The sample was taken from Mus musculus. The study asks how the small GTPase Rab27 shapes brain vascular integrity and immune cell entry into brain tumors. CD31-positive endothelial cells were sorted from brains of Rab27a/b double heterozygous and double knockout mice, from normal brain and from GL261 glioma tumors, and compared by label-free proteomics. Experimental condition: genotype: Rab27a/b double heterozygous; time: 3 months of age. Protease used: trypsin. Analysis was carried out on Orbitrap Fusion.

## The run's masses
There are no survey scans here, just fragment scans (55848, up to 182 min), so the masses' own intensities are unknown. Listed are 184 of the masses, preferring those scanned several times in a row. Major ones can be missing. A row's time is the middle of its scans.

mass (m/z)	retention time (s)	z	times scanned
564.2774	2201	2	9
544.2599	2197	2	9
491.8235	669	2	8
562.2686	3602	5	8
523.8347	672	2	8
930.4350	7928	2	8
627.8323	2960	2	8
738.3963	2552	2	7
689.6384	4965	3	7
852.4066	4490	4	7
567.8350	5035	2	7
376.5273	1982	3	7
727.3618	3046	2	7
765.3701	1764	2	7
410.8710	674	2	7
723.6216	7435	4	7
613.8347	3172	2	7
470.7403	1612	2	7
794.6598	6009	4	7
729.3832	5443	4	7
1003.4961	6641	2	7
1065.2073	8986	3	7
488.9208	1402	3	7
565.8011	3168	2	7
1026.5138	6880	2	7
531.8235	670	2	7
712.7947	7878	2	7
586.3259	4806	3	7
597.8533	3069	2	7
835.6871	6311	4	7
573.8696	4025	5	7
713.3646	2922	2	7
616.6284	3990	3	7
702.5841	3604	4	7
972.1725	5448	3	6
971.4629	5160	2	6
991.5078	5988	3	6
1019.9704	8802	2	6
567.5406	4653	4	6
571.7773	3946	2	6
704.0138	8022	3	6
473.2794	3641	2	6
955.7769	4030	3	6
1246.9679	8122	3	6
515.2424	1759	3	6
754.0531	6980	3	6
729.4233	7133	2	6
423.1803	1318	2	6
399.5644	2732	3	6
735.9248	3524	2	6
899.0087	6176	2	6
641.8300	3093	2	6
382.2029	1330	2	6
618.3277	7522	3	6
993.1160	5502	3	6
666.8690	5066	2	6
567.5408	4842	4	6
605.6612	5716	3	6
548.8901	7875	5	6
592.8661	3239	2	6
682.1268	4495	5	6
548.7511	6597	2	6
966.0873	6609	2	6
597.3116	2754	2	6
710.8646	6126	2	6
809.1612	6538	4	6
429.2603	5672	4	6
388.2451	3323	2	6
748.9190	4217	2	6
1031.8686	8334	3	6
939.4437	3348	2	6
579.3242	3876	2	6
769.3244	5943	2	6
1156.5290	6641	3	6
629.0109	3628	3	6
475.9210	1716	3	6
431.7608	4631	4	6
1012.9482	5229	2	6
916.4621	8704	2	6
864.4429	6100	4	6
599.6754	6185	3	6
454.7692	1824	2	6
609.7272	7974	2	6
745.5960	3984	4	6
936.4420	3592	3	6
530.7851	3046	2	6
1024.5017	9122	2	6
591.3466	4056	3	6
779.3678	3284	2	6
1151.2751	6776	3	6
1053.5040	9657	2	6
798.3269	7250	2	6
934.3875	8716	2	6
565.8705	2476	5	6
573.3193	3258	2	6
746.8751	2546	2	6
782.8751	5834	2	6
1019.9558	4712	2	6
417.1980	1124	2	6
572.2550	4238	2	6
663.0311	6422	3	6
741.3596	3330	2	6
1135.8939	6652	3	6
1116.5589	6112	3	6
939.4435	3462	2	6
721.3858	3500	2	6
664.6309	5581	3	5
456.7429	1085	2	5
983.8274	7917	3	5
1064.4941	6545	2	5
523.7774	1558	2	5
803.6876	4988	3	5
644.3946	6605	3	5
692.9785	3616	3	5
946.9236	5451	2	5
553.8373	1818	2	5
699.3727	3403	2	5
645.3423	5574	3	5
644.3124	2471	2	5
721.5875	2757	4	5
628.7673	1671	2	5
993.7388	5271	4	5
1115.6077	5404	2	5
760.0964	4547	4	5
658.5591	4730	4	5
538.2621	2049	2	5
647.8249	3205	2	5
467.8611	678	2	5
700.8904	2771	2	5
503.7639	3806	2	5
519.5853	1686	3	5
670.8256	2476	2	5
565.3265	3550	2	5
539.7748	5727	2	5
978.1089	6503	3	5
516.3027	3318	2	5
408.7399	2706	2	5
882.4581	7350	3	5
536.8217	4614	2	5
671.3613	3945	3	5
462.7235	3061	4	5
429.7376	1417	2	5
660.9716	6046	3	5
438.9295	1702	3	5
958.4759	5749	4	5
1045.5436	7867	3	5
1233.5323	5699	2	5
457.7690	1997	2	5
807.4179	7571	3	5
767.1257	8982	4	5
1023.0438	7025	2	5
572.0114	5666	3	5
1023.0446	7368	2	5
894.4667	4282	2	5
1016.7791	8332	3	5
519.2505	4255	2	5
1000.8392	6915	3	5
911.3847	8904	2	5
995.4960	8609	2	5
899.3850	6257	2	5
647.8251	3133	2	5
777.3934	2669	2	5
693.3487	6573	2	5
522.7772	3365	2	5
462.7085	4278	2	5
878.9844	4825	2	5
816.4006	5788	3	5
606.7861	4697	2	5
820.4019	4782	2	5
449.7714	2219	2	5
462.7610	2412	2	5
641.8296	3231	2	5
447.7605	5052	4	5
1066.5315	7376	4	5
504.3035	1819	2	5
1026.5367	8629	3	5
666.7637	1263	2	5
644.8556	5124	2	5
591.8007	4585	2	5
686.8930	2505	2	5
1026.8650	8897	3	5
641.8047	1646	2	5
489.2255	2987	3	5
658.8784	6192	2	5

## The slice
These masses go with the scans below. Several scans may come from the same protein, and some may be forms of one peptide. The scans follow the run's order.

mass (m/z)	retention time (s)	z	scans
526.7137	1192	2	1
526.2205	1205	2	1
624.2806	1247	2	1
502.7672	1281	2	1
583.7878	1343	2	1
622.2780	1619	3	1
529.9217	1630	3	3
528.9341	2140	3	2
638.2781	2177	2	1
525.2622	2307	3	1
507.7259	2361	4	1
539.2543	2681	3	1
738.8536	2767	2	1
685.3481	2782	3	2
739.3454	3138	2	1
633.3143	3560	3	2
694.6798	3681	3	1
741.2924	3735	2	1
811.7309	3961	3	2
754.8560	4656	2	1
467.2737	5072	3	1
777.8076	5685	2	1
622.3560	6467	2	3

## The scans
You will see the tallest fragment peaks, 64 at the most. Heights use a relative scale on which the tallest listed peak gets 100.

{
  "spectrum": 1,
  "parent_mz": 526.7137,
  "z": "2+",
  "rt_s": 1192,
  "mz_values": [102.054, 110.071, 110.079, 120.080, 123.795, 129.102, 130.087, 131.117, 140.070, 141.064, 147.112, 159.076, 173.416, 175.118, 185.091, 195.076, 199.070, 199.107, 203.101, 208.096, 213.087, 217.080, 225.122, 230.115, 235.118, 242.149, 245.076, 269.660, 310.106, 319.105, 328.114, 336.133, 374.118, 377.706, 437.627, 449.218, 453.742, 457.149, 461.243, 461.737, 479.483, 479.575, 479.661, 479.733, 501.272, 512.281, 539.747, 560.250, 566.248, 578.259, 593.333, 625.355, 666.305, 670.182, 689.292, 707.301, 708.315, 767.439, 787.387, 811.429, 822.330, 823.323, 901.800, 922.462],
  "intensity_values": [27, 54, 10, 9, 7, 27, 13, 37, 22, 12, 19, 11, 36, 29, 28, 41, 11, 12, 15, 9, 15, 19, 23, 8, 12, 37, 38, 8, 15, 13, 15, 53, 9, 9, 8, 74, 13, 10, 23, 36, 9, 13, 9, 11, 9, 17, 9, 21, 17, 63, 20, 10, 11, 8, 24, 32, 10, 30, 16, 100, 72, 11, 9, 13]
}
Likeliest peptide: ETDEELC[+58.0055]R
Match confidence: 90%
Runners-up: none close
Source protein: Na(+)/H(+) exchange regulatory cofactor NHE-RF2 (Nherf2, Q9JHL1)
Labelled peaks: {"102.05": "a1", "175.12": "y1", "203.10": "a2", "213.09": "b2-H2O", "319.11": "y2-NH3", "328.11": "b3-H2O", "336.13": "y2", "374.12": "DEE internal", "449.22": "y3", "560.25": "y4-H2O", "578.26": "y4", "689.29": "y5-H2O", "707.30": "y5", "822.33": "y6"}

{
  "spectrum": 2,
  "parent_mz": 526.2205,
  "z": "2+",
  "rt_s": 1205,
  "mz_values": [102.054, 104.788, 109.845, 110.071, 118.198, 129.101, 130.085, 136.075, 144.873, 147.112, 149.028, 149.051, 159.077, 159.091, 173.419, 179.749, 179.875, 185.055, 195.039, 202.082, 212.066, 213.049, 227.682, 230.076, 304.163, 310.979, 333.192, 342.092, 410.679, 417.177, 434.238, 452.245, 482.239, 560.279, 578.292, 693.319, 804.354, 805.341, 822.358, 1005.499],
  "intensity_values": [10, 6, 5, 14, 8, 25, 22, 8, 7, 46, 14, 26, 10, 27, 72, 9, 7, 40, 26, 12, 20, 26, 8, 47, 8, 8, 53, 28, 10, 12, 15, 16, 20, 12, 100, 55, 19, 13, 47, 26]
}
Likeliest peptide: DNEDGSTWK
Match confidence: 99%
Runners-up: none close
Source protein: Na(+)/H(+) exchange regulatory cofactor NHE-RF2 (Nherf2, Q9JHL1)
Labelled peaks: {"102.05": "immonium E", "129.10": "y1-H2O", "130.09": "y1-NH3", "147.11": "y1", "159.09": "immonium W", "202.08": "a2", "212.07": "b2-H2O", "213.05": "b2-NH3", "230.08": "b2", "333.19": "y2", "342.09": "b3-NH3", "434.24": "y3", "560.28": "y5-H2O", "578.29": "y5", "693.32": "y6", "804.35": "y7-H2O", "822.36": "y7"}

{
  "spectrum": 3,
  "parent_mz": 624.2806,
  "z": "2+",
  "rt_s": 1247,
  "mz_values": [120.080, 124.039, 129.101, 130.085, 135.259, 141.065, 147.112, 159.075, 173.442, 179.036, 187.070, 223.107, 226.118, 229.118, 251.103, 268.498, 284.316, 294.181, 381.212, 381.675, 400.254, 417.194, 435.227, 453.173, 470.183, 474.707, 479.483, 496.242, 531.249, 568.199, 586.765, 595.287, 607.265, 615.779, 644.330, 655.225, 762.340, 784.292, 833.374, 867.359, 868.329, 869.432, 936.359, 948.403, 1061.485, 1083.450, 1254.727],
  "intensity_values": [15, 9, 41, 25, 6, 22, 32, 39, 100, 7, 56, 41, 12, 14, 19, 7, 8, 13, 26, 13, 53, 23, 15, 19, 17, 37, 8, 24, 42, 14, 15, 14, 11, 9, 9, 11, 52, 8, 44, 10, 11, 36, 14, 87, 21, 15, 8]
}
Likeliest peptide: GEIDAHEDSFK
Match confidence: 99%
Runners-up: none close
Source protein: Spectrin alpha chain, non-erythrocytic 1 (Sptan1, P16546)
Labelled peaks: {"120.08": "immonium F", "129.10": "y1-H2O", "130.09": "y1-NH3", "147.11": "y1", "159.08": "a2", "187.07": "b2", "229.12": "ID internal", "294.18": "y2", "381.21": "y3", "381.68": "y6++", "417.19": "y7++", "453.17": "DAHE internal", "474.71": "y8++", "496.24": "y4", "531.25": "y9++", "586.77": "y10-H2O++", "607.27": "y5-H2O", "762.34": "y6", "833.37": "y7", "867.36": "b8", "936.36": "b9-H2O", "948.40": "y8", "1061.49": "y9", "1083.45": "b10-H2O"}

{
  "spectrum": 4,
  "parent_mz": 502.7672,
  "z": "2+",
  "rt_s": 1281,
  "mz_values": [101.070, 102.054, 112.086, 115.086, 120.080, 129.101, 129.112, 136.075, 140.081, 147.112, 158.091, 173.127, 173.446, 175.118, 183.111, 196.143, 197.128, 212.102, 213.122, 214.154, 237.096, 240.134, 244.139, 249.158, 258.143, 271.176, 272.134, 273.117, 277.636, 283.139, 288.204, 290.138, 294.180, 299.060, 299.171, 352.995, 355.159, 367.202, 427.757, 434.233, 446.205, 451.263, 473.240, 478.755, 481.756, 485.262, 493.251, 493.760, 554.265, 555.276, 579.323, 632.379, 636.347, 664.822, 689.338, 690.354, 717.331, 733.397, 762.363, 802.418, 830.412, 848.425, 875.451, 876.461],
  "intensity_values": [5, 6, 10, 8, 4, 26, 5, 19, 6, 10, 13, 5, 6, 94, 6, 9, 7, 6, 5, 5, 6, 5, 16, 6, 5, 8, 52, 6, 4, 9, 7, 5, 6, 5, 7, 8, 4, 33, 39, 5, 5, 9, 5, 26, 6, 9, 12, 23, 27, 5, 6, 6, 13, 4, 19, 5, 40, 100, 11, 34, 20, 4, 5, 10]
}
Likeliest peptide: [Formyl]-SRPGQYIR
Match confidence: 50%
Runners-up: S[Formyl]RPGQYIR - 35%
Localization is not certain.
Source protein: Na(+)/H(+) exchange regulatory cofactor NHE-RF2 (Nherf2, Q9JHL1)
Labelled peaks for the leading candidate: {"101.07": "immonium Q", "112.09": "immonium R-NH3", "129.11": "immonium R", "136.08": "immonium Y", "158.09": "y1-NH3", "175.12": "y1", "244.14": "a2", "271.18": "y2-NH3", "272.13": "b2", "277.64": "b5++", "283.14": "PGQ internal", "288.20": "y2", "367.20": "y6++", "434.23": "y3-NH3", "446.21": "PGQY internal", "451.26": "y3", "493.76": "precursor-H2O++", "554.27": "b5", "579.32": "y4", "636.35": "y5", "689.34": "a6", "717.33": "b6", "733.40": "y6", "802.42": "a7", "830.41": "b7"}

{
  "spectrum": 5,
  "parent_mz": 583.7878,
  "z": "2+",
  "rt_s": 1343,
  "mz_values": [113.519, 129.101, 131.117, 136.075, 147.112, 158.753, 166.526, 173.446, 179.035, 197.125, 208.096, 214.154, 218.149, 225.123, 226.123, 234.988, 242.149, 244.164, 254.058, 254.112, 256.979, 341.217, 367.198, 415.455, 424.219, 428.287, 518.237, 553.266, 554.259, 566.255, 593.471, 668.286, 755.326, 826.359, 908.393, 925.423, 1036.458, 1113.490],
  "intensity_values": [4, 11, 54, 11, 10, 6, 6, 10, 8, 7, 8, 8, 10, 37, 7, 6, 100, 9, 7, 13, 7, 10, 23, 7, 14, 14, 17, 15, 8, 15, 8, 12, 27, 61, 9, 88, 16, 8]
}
Likeliest peptide: LQVASDENYK
Match confidence: 99%
Runners-up: none close
Source protein: Spectrin alpha chain, non-erythrocytic 1 (Sptan1, P16546)
Labelled peaks: {"129.10": "y1-H2O", "136.08": "immonium Y", "147.11": "y1", "214.15": "a2", "225.12": "b2-NH3", "242.15": "b2", "341.22": "b3", "424.22": "y3", "518.24": "y9-H2O++", "553.27": "y4", "668.29": "y5", "755.33": "y6", "826.36": "y7", "908.39": "y8-NH3", "925.42": "y8", "1036.46": "y9-NH3"}

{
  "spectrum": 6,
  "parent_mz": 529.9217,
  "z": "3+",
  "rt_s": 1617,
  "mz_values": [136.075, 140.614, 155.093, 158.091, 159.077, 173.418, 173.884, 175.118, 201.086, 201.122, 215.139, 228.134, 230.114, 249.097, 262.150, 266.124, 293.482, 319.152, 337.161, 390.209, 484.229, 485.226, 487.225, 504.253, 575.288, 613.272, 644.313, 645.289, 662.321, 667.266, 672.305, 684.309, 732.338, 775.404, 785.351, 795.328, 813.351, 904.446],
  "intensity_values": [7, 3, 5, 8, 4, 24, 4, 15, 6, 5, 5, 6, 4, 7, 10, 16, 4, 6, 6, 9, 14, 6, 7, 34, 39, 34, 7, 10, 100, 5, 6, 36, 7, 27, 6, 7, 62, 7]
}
Likeliest peptide: HQAFEAELSANQSR
Match confidence: 99%
Runners-up: none close
Source protein: Spectrin alpha chain, non-erythrocytic 1 (Sptan1, P16546)
Labelled peaks: {"158.09": "y1-NH3", "159.08": "SA internal", "175.12": "y1", "201.09": "EA internal", "201.12": "LS internal", "249.10": "b2-NH3", "262.15": "y2", "266.12": "b2", "319.15": "b3-H2O", "337.16": "b3", "390.21": "y3", "484.23": "b4", "487.23": "y4-NH3", "504.25": "y4", "575.29": "y5", "613.27": "b5", "644.31": "y6-H2O", "645.29": "y6-NH3", "662.32": "y6", "684.31": "b6", "775.40": "y7", "785.35": "a7", "813.35": "b7", "904.45": "y8"}

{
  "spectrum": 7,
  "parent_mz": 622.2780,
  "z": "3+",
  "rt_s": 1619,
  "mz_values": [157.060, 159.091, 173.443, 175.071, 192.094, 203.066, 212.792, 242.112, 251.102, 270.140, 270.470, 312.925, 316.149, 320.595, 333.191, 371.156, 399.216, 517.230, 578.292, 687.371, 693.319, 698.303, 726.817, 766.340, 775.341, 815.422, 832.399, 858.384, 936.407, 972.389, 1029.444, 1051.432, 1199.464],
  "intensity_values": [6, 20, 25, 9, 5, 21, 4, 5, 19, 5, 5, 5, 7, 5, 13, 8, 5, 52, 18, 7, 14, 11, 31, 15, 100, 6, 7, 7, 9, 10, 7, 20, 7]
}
Against scan 2, the neutral mass is about 813.39 Da heavier. Recurring here: that scan's y2, y5 and y6.
Likeliest peptide: SDLPGSEKDNEDGSTWK
Match confidence: 99%
Runners-up: none close
Source protein: Na(+)/H(+) exchange regulatory cofactor NHE-RF2 (Nherf2, Q9JHL1)
Labelled peaks: {"159.09": "immonium W", "175.07": "a2", "203.07": "b2", "242.11": "PGS internal", "316.15": "b3", "333.19": "y2", "371.16": "PGSE internal", "517.23": "y14+++", "578.29": "y5", "693.32": "y6", "698.30": "y12++", "726.82": "y13++", "766.34": "y14-H2O++", "775.34": "y14++", "936.41": "y8", "1051.43": "y9"}

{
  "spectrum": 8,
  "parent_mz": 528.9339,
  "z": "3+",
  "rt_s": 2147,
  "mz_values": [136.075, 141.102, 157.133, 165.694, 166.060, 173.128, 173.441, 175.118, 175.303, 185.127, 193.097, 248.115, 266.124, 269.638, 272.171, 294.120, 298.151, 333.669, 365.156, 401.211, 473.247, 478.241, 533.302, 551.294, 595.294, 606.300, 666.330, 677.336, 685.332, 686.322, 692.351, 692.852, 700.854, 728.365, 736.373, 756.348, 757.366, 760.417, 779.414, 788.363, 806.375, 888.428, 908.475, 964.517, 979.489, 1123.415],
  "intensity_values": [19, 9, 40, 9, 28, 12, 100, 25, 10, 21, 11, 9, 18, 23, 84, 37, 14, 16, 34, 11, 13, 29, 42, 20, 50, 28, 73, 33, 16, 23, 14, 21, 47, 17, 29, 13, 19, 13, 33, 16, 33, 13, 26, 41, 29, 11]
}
Likeliest peptide: [Formyl]-HQALQAEIAGHEPR
Match confidence: 85%
Runners-up: none close
Source protein: Spectrin alpha chain, non-erythrocytic 1 (Sptan1, P16546)
Labelled peaks: {"157.13": "AL-CO internal", "166.06": "b1", "175.12": "y1", "185.13": "AL internal", "266.12": "a2", "269.64": "y4++", "272.17": "y2", "294.12": "b2", "298.15": "y5++", "333.67": "y6++", "365.16": "b3", "401.21": "y3", "478.24": "b4", "595.29": "y5", "606.30": "b5", "666.33": "y6", "677.34": "b6", "779.41": "y7", "788.36": "b7-H2O", "806.38": "b7", "979.49": "y9"}

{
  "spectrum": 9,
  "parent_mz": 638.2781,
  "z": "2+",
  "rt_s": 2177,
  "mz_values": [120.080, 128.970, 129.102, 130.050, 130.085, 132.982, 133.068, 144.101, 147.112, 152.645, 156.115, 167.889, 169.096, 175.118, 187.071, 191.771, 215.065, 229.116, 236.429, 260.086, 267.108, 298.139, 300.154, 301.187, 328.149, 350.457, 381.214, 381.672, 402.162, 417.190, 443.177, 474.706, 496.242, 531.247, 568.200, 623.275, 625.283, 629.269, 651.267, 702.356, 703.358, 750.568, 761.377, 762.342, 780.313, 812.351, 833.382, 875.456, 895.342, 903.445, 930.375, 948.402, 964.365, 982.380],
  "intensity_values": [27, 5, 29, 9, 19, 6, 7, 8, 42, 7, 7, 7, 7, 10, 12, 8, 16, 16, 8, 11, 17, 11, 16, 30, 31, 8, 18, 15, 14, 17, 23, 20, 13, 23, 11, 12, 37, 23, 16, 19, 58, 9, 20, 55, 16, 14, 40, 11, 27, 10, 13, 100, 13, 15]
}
Relative to scan 3, this peptide measures about 27.99 Da heavier. Recurring here: that scan's y4, y6, y6++, y7, y7++, y8, y8++ and y9++. Moved by the same mass: that scan's b2 to 215.07, b8 to 895.34.
Likeliest peptide: [Formyl]-GEIDAHEDSFK
Match confidence: 90%
Runners-up: none close
Source protein: Spectrin alpha chain, non-erythrocytic 1 (Sptan1, P16546)
Labelled peaks: {"120.08": "immonium F", "129.10": "y1-H2O", "130.09": "y1-NH3", "147.11": "y1", "187.07": "a2", "215.07": "b2", "229.12": "ID internal", "267.11": "HE internal", "300.15": "a3", "328.15": "b3", "381.21": "y3", "381.67": "y6++", "417.19": "y7++", "443.18": "b4", "474.71": "y8++", "496.24": "y4", "531.25": "y9++", "623.28": "a6", "625.28": "y5", "629.27": "precursor-H2O++", "651.27": "b6", "762.34": "y6", "780.31": "b7", "833.38": "y7", "895.34": "b8", "948.40": "y8", "964.37": "b9-H2O", "982.38": "b9"}

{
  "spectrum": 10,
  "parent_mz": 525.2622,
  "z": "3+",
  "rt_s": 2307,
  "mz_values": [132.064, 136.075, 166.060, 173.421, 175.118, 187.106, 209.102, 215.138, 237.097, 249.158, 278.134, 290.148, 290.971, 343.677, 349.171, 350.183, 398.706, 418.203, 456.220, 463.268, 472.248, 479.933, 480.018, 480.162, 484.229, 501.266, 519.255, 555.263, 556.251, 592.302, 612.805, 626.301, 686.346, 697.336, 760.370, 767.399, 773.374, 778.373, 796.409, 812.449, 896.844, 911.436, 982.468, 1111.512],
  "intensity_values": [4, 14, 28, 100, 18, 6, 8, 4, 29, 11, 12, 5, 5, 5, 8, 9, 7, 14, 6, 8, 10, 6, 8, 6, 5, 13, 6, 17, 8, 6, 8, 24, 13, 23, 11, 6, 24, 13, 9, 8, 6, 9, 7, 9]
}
Likeliest peptide: [Formyl]-HALLEADVAAHQDR
Match confidence: 90%
Runners-up: none close
Source protein: Spectrin alpha chain, non-erythrocytic 1 (Sptan1, P16546)
Labelled peaks: {"166.06": "b1", "175.12": "y1", "209.10": "a2", "237.10": "b2", "278.13": "y4++", "290.15": "y2", "349.17": "y6++", "350.18": "b3", "398.71": "y7++", "418.20": "y3", "456.22": "y8++", "463.27": "b4", "519.26": "precursor-H2O+++", "555.26": "y4", "556.25": "y10++", "592.30": "b5", "612.81": "y11++", "626.30": "y5", "697.34": "y6", "760.37": "b7-H2O", "778.37": "b7", "796.41": "y7", "911.44": "y8", "982.47": "y9", "1111.51": "y10"}

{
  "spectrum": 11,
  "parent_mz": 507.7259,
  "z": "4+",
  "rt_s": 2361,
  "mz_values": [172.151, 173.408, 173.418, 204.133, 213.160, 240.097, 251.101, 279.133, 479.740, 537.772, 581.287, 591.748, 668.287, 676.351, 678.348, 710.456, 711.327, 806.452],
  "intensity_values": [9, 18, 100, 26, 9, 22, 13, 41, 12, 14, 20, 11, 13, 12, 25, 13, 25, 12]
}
Likeliest peptide: EQADYC[+58.0055]VSHMKPYVDGK
Match confidence: 90%
Runners-up: none close
Source protein: Spectrin alpha chain, non-erythrocytic 1 (Sptan1, P16546)
Labelled peaks: {"204.13": "y2", "240.10": "b2-H2O", "537.77": "y9++", "581.29": "y5", "678.35": "y6", "711.33": "y12++", "806.45": "y7"}

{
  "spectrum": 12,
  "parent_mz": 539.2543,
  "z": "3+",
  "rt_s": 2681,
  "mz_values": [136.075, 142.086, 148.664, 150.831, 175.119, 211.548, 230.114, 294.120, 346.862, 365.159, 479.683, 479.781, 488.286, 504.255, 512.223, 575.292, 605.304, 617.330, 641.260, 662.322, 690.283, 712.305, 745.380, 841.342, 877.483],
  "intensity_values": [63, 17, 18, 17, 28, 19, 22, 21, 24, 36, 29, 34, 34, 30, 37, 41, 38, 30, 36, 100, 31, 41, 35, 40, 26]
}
Compared with scan 6, the neutral mass is about 28.00 Da heavier. The peaks in common include scan 6's y1, y4, y5 and y6. Moved by the same mass: that scan's b2 to 294.12, b3 to 365.16, b4 to 512.22, b5 to 641.26, b6 to 712.31.
Likeliest peptide: [Formyl]-HQAFEAELSANQSR
Match confidence: 90%
Runners-up: none close
Source protein: Spectrin alpha chain, non-erythrocytic 1 (Sptan1, P16546)
Labelled peaks: {"175.12": "y1", "294.12": "b2", "365.16": "b3", "504.26": "y4", "512.22": "b4", "575.29": "y5", "641.26": "b5", "662.32": "y6", "712.31": "b6", "841.34": "b7"}

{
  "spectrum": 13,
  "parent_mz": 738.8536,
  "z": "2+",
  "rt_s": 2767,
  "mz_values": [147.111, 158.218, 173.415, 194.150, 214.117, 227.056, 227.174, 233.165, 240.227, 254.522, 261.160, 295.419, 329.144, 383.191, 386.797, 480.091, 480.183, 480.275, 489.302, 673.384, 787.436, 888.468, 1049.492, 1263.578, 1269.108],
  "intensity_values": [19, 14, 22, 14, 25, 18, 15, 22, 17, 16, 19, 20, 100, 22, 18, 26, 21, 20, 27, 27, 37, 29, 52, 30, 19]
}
Likeliest peptide: VNDVC[+58.0055]TNGQDLIK
Match confidence: 90%
Runners-up: none close
Source protein: Spectrin alpha chain, non-erythrocytic 1 (Sptan1, P16546)
Labelled peaks: {"147.11": "y1", "214.12": "b2", "227.17": "LI internal", "329.14": "b3", "673.38": "y6", "787.44": "y7", "888.47": "y8", "1049.49": "y9", "1263.58": "y11"}

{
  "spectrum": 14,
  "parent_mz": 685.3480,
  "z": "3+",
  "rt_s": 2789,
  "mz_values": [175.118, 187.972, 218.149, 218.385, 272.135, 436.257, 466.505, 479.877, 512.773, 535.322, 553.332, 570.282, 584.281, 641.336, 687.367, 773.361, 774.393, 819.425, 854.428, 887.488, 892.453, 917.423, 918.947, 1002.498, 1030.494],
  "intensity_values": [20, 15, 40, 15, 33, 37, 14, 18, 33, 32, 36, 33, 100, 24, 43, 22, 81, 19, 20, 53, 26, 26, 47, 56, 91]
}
Likeliest peptide: RDPFQESGLHLSPTAAEAK
Match confidence: 99%
Runners-up: none close
Source protein: Na(+)/H(+) exchange regulatory cofactor NHE-RF2 (Nherf2, Q9JHL1)
Labelled peaks: {"218.15": "y2", "272.14": "b2", "512.77": "y10++", "584.28": "b10++", "641.34": "y13++", "687.37": "y7", "773.36": "b6", "774.39": "y8", "854.43": "b16++", "887.49": "y9", "917.42": "b8", "918.95": "b17++", "1002.50": "a9", "1030.49": "b9"}

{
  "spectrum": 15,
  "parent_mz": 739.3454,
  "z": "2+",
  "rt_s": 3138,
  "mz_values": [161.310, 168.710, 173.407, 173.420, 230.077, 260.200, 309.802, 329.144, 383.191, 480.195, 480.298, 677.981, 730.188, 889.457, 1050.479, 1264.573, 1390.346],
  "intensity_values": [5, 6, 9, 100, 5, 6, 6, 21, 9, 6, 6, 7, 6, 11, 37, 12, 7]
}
Relative to scan 13, the neutral mass is about 0.98 Da heavier. Shared peaks include scan 13's b3. Shifted by that mass: that scan's y8 to 889.46, y9 to 1050.48, y11 to 1264.57.
Likeliest peptide: VNDVC[+58.0055]TN[+0.9840]GQDLIK
Match confidence: 80%
Runners-up: none close
Source protein: Spectrin alpha chain, non-erythrocytic 1 (Sptan1, P16546), if the peptide is right
Labelled peaks: {"260.20": "y2", "329.14": "b3", "889.46": "y8", "1050.48": "y9", "1264.57": "y11"}

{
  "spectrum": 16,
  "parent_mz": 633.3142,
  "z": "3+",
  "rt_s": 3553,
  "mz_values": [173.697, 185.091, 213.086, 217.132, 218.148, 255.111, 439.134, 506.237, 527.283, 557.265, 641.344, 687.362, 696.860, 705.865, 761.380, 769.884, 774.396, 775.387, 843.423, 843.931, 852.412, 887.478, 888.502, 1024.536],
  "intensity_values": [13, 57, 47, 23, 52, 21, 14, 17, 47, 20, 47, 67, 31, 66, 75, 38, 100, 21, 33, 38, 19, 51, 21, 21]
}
Against scan 14, the neutral mass is about 156.10 Da lighter. Recurring here: that scan's y2, y7, y8, y9 and y13++.
Likeliest peptide: DPFQESGLHLSPTAAEAK
Match confidence: 99%
Runners-up: none close
Source protein: Na(+)/H(+) exchange regulatory cofactor NHE-RF2 (Nherf2, Q9JHL1)
Labelled peaks: {"185.09": "a2", "213.09": "b2", "218.15": "y2", "641.34": "y13++", "687.36": "y7", "696.86": "y14-H2O++", "705.87": "y14++", "761.38": "y15-NH3++", "769.88": "y15++", "774.40": "y8", "843.42": "y16++", "843.93": "y16++ iso1", "887.48": "y9", "1024.54": "y10"}

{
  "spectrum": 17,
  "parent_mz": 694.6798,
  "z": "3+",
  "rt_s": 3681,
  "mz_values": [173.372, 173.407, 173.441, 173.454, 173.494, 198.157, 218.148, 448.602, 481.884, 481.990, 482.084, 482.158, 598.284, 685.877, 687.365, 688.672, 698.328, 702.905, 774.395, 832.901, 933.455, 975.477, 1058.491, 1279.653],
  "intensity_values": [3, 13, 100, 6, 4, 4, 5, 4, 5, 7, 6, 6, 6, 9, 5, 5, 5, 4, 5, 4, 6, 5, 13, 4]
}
Likeliest peptide: [Formyl]-RDPFQESGLHLSPTAAEAK
Match confidence: 20%
Runners-up: RDPFQES[Formyl]GLHLSPTAAEAK - 10%
Localization is not certain.
Source protein: Na(+)/H(+) exchange regulatory cofactor NHE-RF2 (Nherf2, Q9JHL1), if the peptide is right
Labelled peaks for the leading candidate: {"218.15": "y2", "687.37": "y7", "688.67": "precursor-H2O+++", "698.33": "b12++", "774.40": "y8", "832.90": "b15++", "1058.49": "b9"}

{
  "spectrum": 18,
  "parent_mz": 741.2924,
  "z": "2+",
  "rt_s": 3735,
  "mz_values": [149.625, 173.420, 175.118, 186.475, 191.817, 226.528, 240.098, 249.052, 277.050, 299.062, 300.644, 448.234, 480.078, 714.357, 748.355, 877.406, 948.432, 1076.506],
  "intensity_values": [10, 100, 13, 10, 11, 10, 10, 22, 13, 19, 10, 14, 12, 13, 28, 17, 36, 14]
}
Likeliest peptide: DC[+58.0055]EQAENWMAAR
Match confidence: 90%
Runners-up: none close
Source protein: Spectrin alpha chain, non-erythrocytic 1 (Sptan1, P16546)
Labelled peaks: {"175.12": "y1", "249.05": "a2", "277.05": "b2", "448.23": "y4", "748.36": "y6", "877.41": "y7", "948.43": "y8", "1076.51": "y9"}

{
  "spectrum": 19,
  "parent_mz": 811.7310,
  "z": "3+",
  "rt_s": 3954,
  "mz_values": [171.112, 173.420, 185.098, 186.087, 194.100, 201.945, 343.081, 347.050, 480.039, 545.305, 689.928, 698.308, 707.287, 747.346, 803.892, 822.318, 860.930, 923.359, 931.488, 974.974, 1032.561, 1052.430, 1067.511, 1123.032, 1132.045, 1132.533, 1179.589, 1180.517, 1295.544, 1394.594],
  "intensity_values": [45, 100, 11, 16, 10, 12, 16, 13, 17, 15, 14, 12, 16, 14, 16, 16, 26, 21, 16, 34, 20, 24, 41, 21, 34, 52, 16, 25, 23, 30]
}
Likeliest peptide: AVEGQTQLLVVDKETDEELC[+58.0055]R
Match confidence: 90%
Runners-up: none close
Source protein: Na(+)/H(+) exchange regulatory cofactor NHE-RF2 (Nherf2, Q9JHL1)
Labelled peaks: {"171.11": "b2", "186.09": "GQ internal", "747.35": "y12++", "803.89": "y13++", "822.32": "y6", "923.36": "y7", "974.97": "y16++", "1052.43": "y8", "1067.51": "y18++", "1123.03": "y19-H2O++", "1132.05": "y19++", "1180.52": "y9", "1295.54": "y10", "1394.59": "y11"}

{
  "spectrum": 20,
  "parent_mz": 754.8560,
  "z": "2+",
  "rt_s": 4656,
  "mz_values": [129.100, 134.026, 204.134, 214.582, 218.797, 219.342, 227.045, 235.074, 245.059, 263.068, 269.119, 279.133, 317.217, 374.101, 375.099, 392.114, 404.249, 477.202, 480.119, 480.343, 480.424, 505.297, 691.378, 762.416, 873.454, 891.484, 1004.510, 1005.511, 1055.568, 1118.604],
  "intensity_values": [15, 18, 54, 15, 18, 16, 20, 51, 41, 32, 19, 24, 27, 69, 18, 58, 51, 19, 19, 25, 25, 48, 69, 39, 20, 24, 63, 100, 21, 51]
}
Likeliest peptide: C[+58.0055]TELNQAWTSLGK
Match confidence: 90%
Runners-up: none close
Source protein: Spectrin alpha chain, non-erythrocytic 1 (Sptan1, P16546)
Labelled peaks: {"129.10": "y1-H2O", "134.03": "a1", "204.13": "y2", "235.07": "a2", "245.06": "b2-H2O", "263.07": "b2", "317.22": "y3", "374.10": "b3-H2O", "392.11": "b3", "404.25": "y4", "505.30": "y5", "691.38": "y6", "762.42": "y7", "873.45": "y8-NH3", "1004.51": "y9"}

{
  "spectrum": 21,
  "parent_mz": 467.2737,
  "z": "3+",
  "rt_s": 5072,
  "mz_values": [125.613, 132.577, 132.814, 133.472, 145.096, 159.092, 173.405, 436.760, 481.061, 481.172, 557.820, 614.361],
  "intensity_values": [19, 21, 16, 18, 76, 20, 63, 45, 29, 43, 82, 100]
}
Likeliest peptide: TALLELWELRR
Match confidence: 90%
Runners-up: none close
Source protein: Spectrin alpha chain, non-erythrocytic 1 (Sptan1, P16546)
Labelled peaks: {"145.10": "a2", "159.09": "immonium W", "436.76": "y6++", "557.82": "y8++", "614.36": "y9++"}

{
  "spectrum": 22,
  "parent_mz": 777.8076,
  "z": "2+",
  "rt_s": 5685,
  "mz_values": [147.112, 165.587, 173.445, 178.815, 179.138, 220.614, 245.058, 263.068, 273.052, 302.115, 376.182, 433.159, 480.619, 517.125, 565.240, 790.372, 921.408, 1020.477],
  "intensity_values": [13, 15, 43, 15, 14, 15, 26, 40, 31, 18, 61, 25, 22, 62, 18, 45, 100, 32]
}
Likeliest peptide: EC[+58.0055]EDVMDWINDK
Match confidence: 90%
Runners-up: none close
Source protein: Spectrin alpha chain, non-erythrocytic 1 (Sptan1, P16546)
Labelled peaks: {"147.11": "y1", "263.07": "a2", "273.05": "b2-H2O", "376.18": "y3", "517.13": "b4-H2O", "790.37": "y6", "921.41": "y7", "1020.48": "y8"}

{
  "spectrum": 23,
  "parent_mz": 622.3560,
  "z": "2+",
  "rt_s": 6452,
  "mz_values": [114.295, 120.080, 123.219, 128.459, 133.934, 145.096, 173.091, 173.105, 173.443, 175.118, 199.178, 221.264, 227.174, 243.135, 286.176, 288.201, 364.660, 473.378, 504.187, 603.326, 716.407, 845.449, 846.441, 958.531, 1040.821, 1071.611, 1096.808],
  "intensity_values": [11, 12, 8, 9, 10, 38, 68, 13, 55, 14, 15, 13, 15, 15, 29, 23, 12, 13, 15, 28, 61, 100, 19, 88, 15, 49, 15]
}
Likeliest peptide: TALLELWELR
Match confidence: 99%
Runners-up: none close
Source protein: Spectrin alpha chain, non-erythrocytic 1 (Sptan1, P16546)
Labelled peaks: {"145.10": "a2", "173.09": "b2", "175.12": "y1", "199.18": "LL-CO internal", "227.17": "LL internal", "243.14": "LE internal", "286.18": "b3", "288.20": "y2", "603.33": "y4", "716.41": "y5", "845.45": "y6", "958.53": "y7", "1071.61": "y8"}

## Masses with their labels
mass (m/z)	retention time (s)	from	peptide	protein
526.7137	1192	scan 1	ETDEELC[+58.0055]R	Nherf2
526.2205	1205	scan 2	DNEDGSTWK	Nherf2
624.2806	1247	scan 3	GEIDAHEDSFK	Sptan1
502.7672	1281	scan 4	[Formyl]-SRPGQYIR (site uncertain)	Nherf2
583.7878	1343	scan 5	LQVASDENYK	Sptan1
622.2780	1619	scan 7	SDLPGSEKDNEDGSTWK	Nherf2
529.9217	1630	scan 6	HQAFEAELSANQSR	Sptan1
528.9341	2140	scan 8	[Formyl]-HQALQAEIAGHEPR	Sptan1
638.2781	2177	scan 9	[Formyl]-GEIDAHEDSFK	Sptan1
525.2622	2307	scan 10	[Formyl]-HALLEADVAAHQDR	Sptan1
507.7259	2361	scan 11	EQADYC[+58.0055]VSHMKPYVDGK	Sptan1
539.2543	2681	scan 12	[Formyl]-HQAFEAELSANQSR	Sptan1
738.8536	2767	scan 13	VNDVC[+58.0055]TNGQDLIK	Sptan1
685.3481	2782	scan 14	RDPFQESGLHLSPTAAEAK	Nherf2
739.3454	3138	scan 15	VNDVC[+58.0055]TN[+0.9840]GQDLIK (uncertain)	Sptan1, if the peptide is right
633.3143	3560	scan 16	DPFQESGLHLSPTAAEAK	Nherf2
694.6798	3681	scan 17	[Formyl]-RDPFQESGLHLSPTAAEAK (only a guess)	Nherf2, if the peptide is right
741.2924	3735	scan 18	DC[+58.0055]EQAENWMAAR	Sptan1
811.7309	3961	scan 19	AVEGQTQLLVVDKETDEELC[+58.0055]R	Nherf2
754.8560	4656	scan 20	C[+58.0055]TELNQAWTSLGK	Sptan1
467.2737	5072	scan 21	TALLELWELRR	Sptan1
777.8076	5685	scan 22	EC[+58.0055]EDVMDWINDK	Sptan1
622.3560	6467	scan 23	TALLELWELR	Sptan1

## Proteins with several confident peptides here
- Scans 1, 2, 4, 7, 14, 16 and 19: 7 peptides of Na(+)/H(+) exchange regulatory cofactor NHE-RF2 (Nherf2, Q9JHL1). These scans cover residues 78-98, 170-177 and 275-310 of its 337 residues. Scan 17 may belong here too.
- Scans 3, 5, 6, 8, 9, 10, 11, 12, 13, 18, 20, 21, 22 and 23: 12 peptides of Spectrin alpha chain, non-erythrocytic 1 (Sptan1, P16546). These scans cover residues 64-73, 157-168, 408-418, 450-460, 614-627, 720-733, 826-839, 1314-1326, 1453-1464, 1926-1938 and 2436-2452 of its 2472 residues. Scan 15 may belong here too.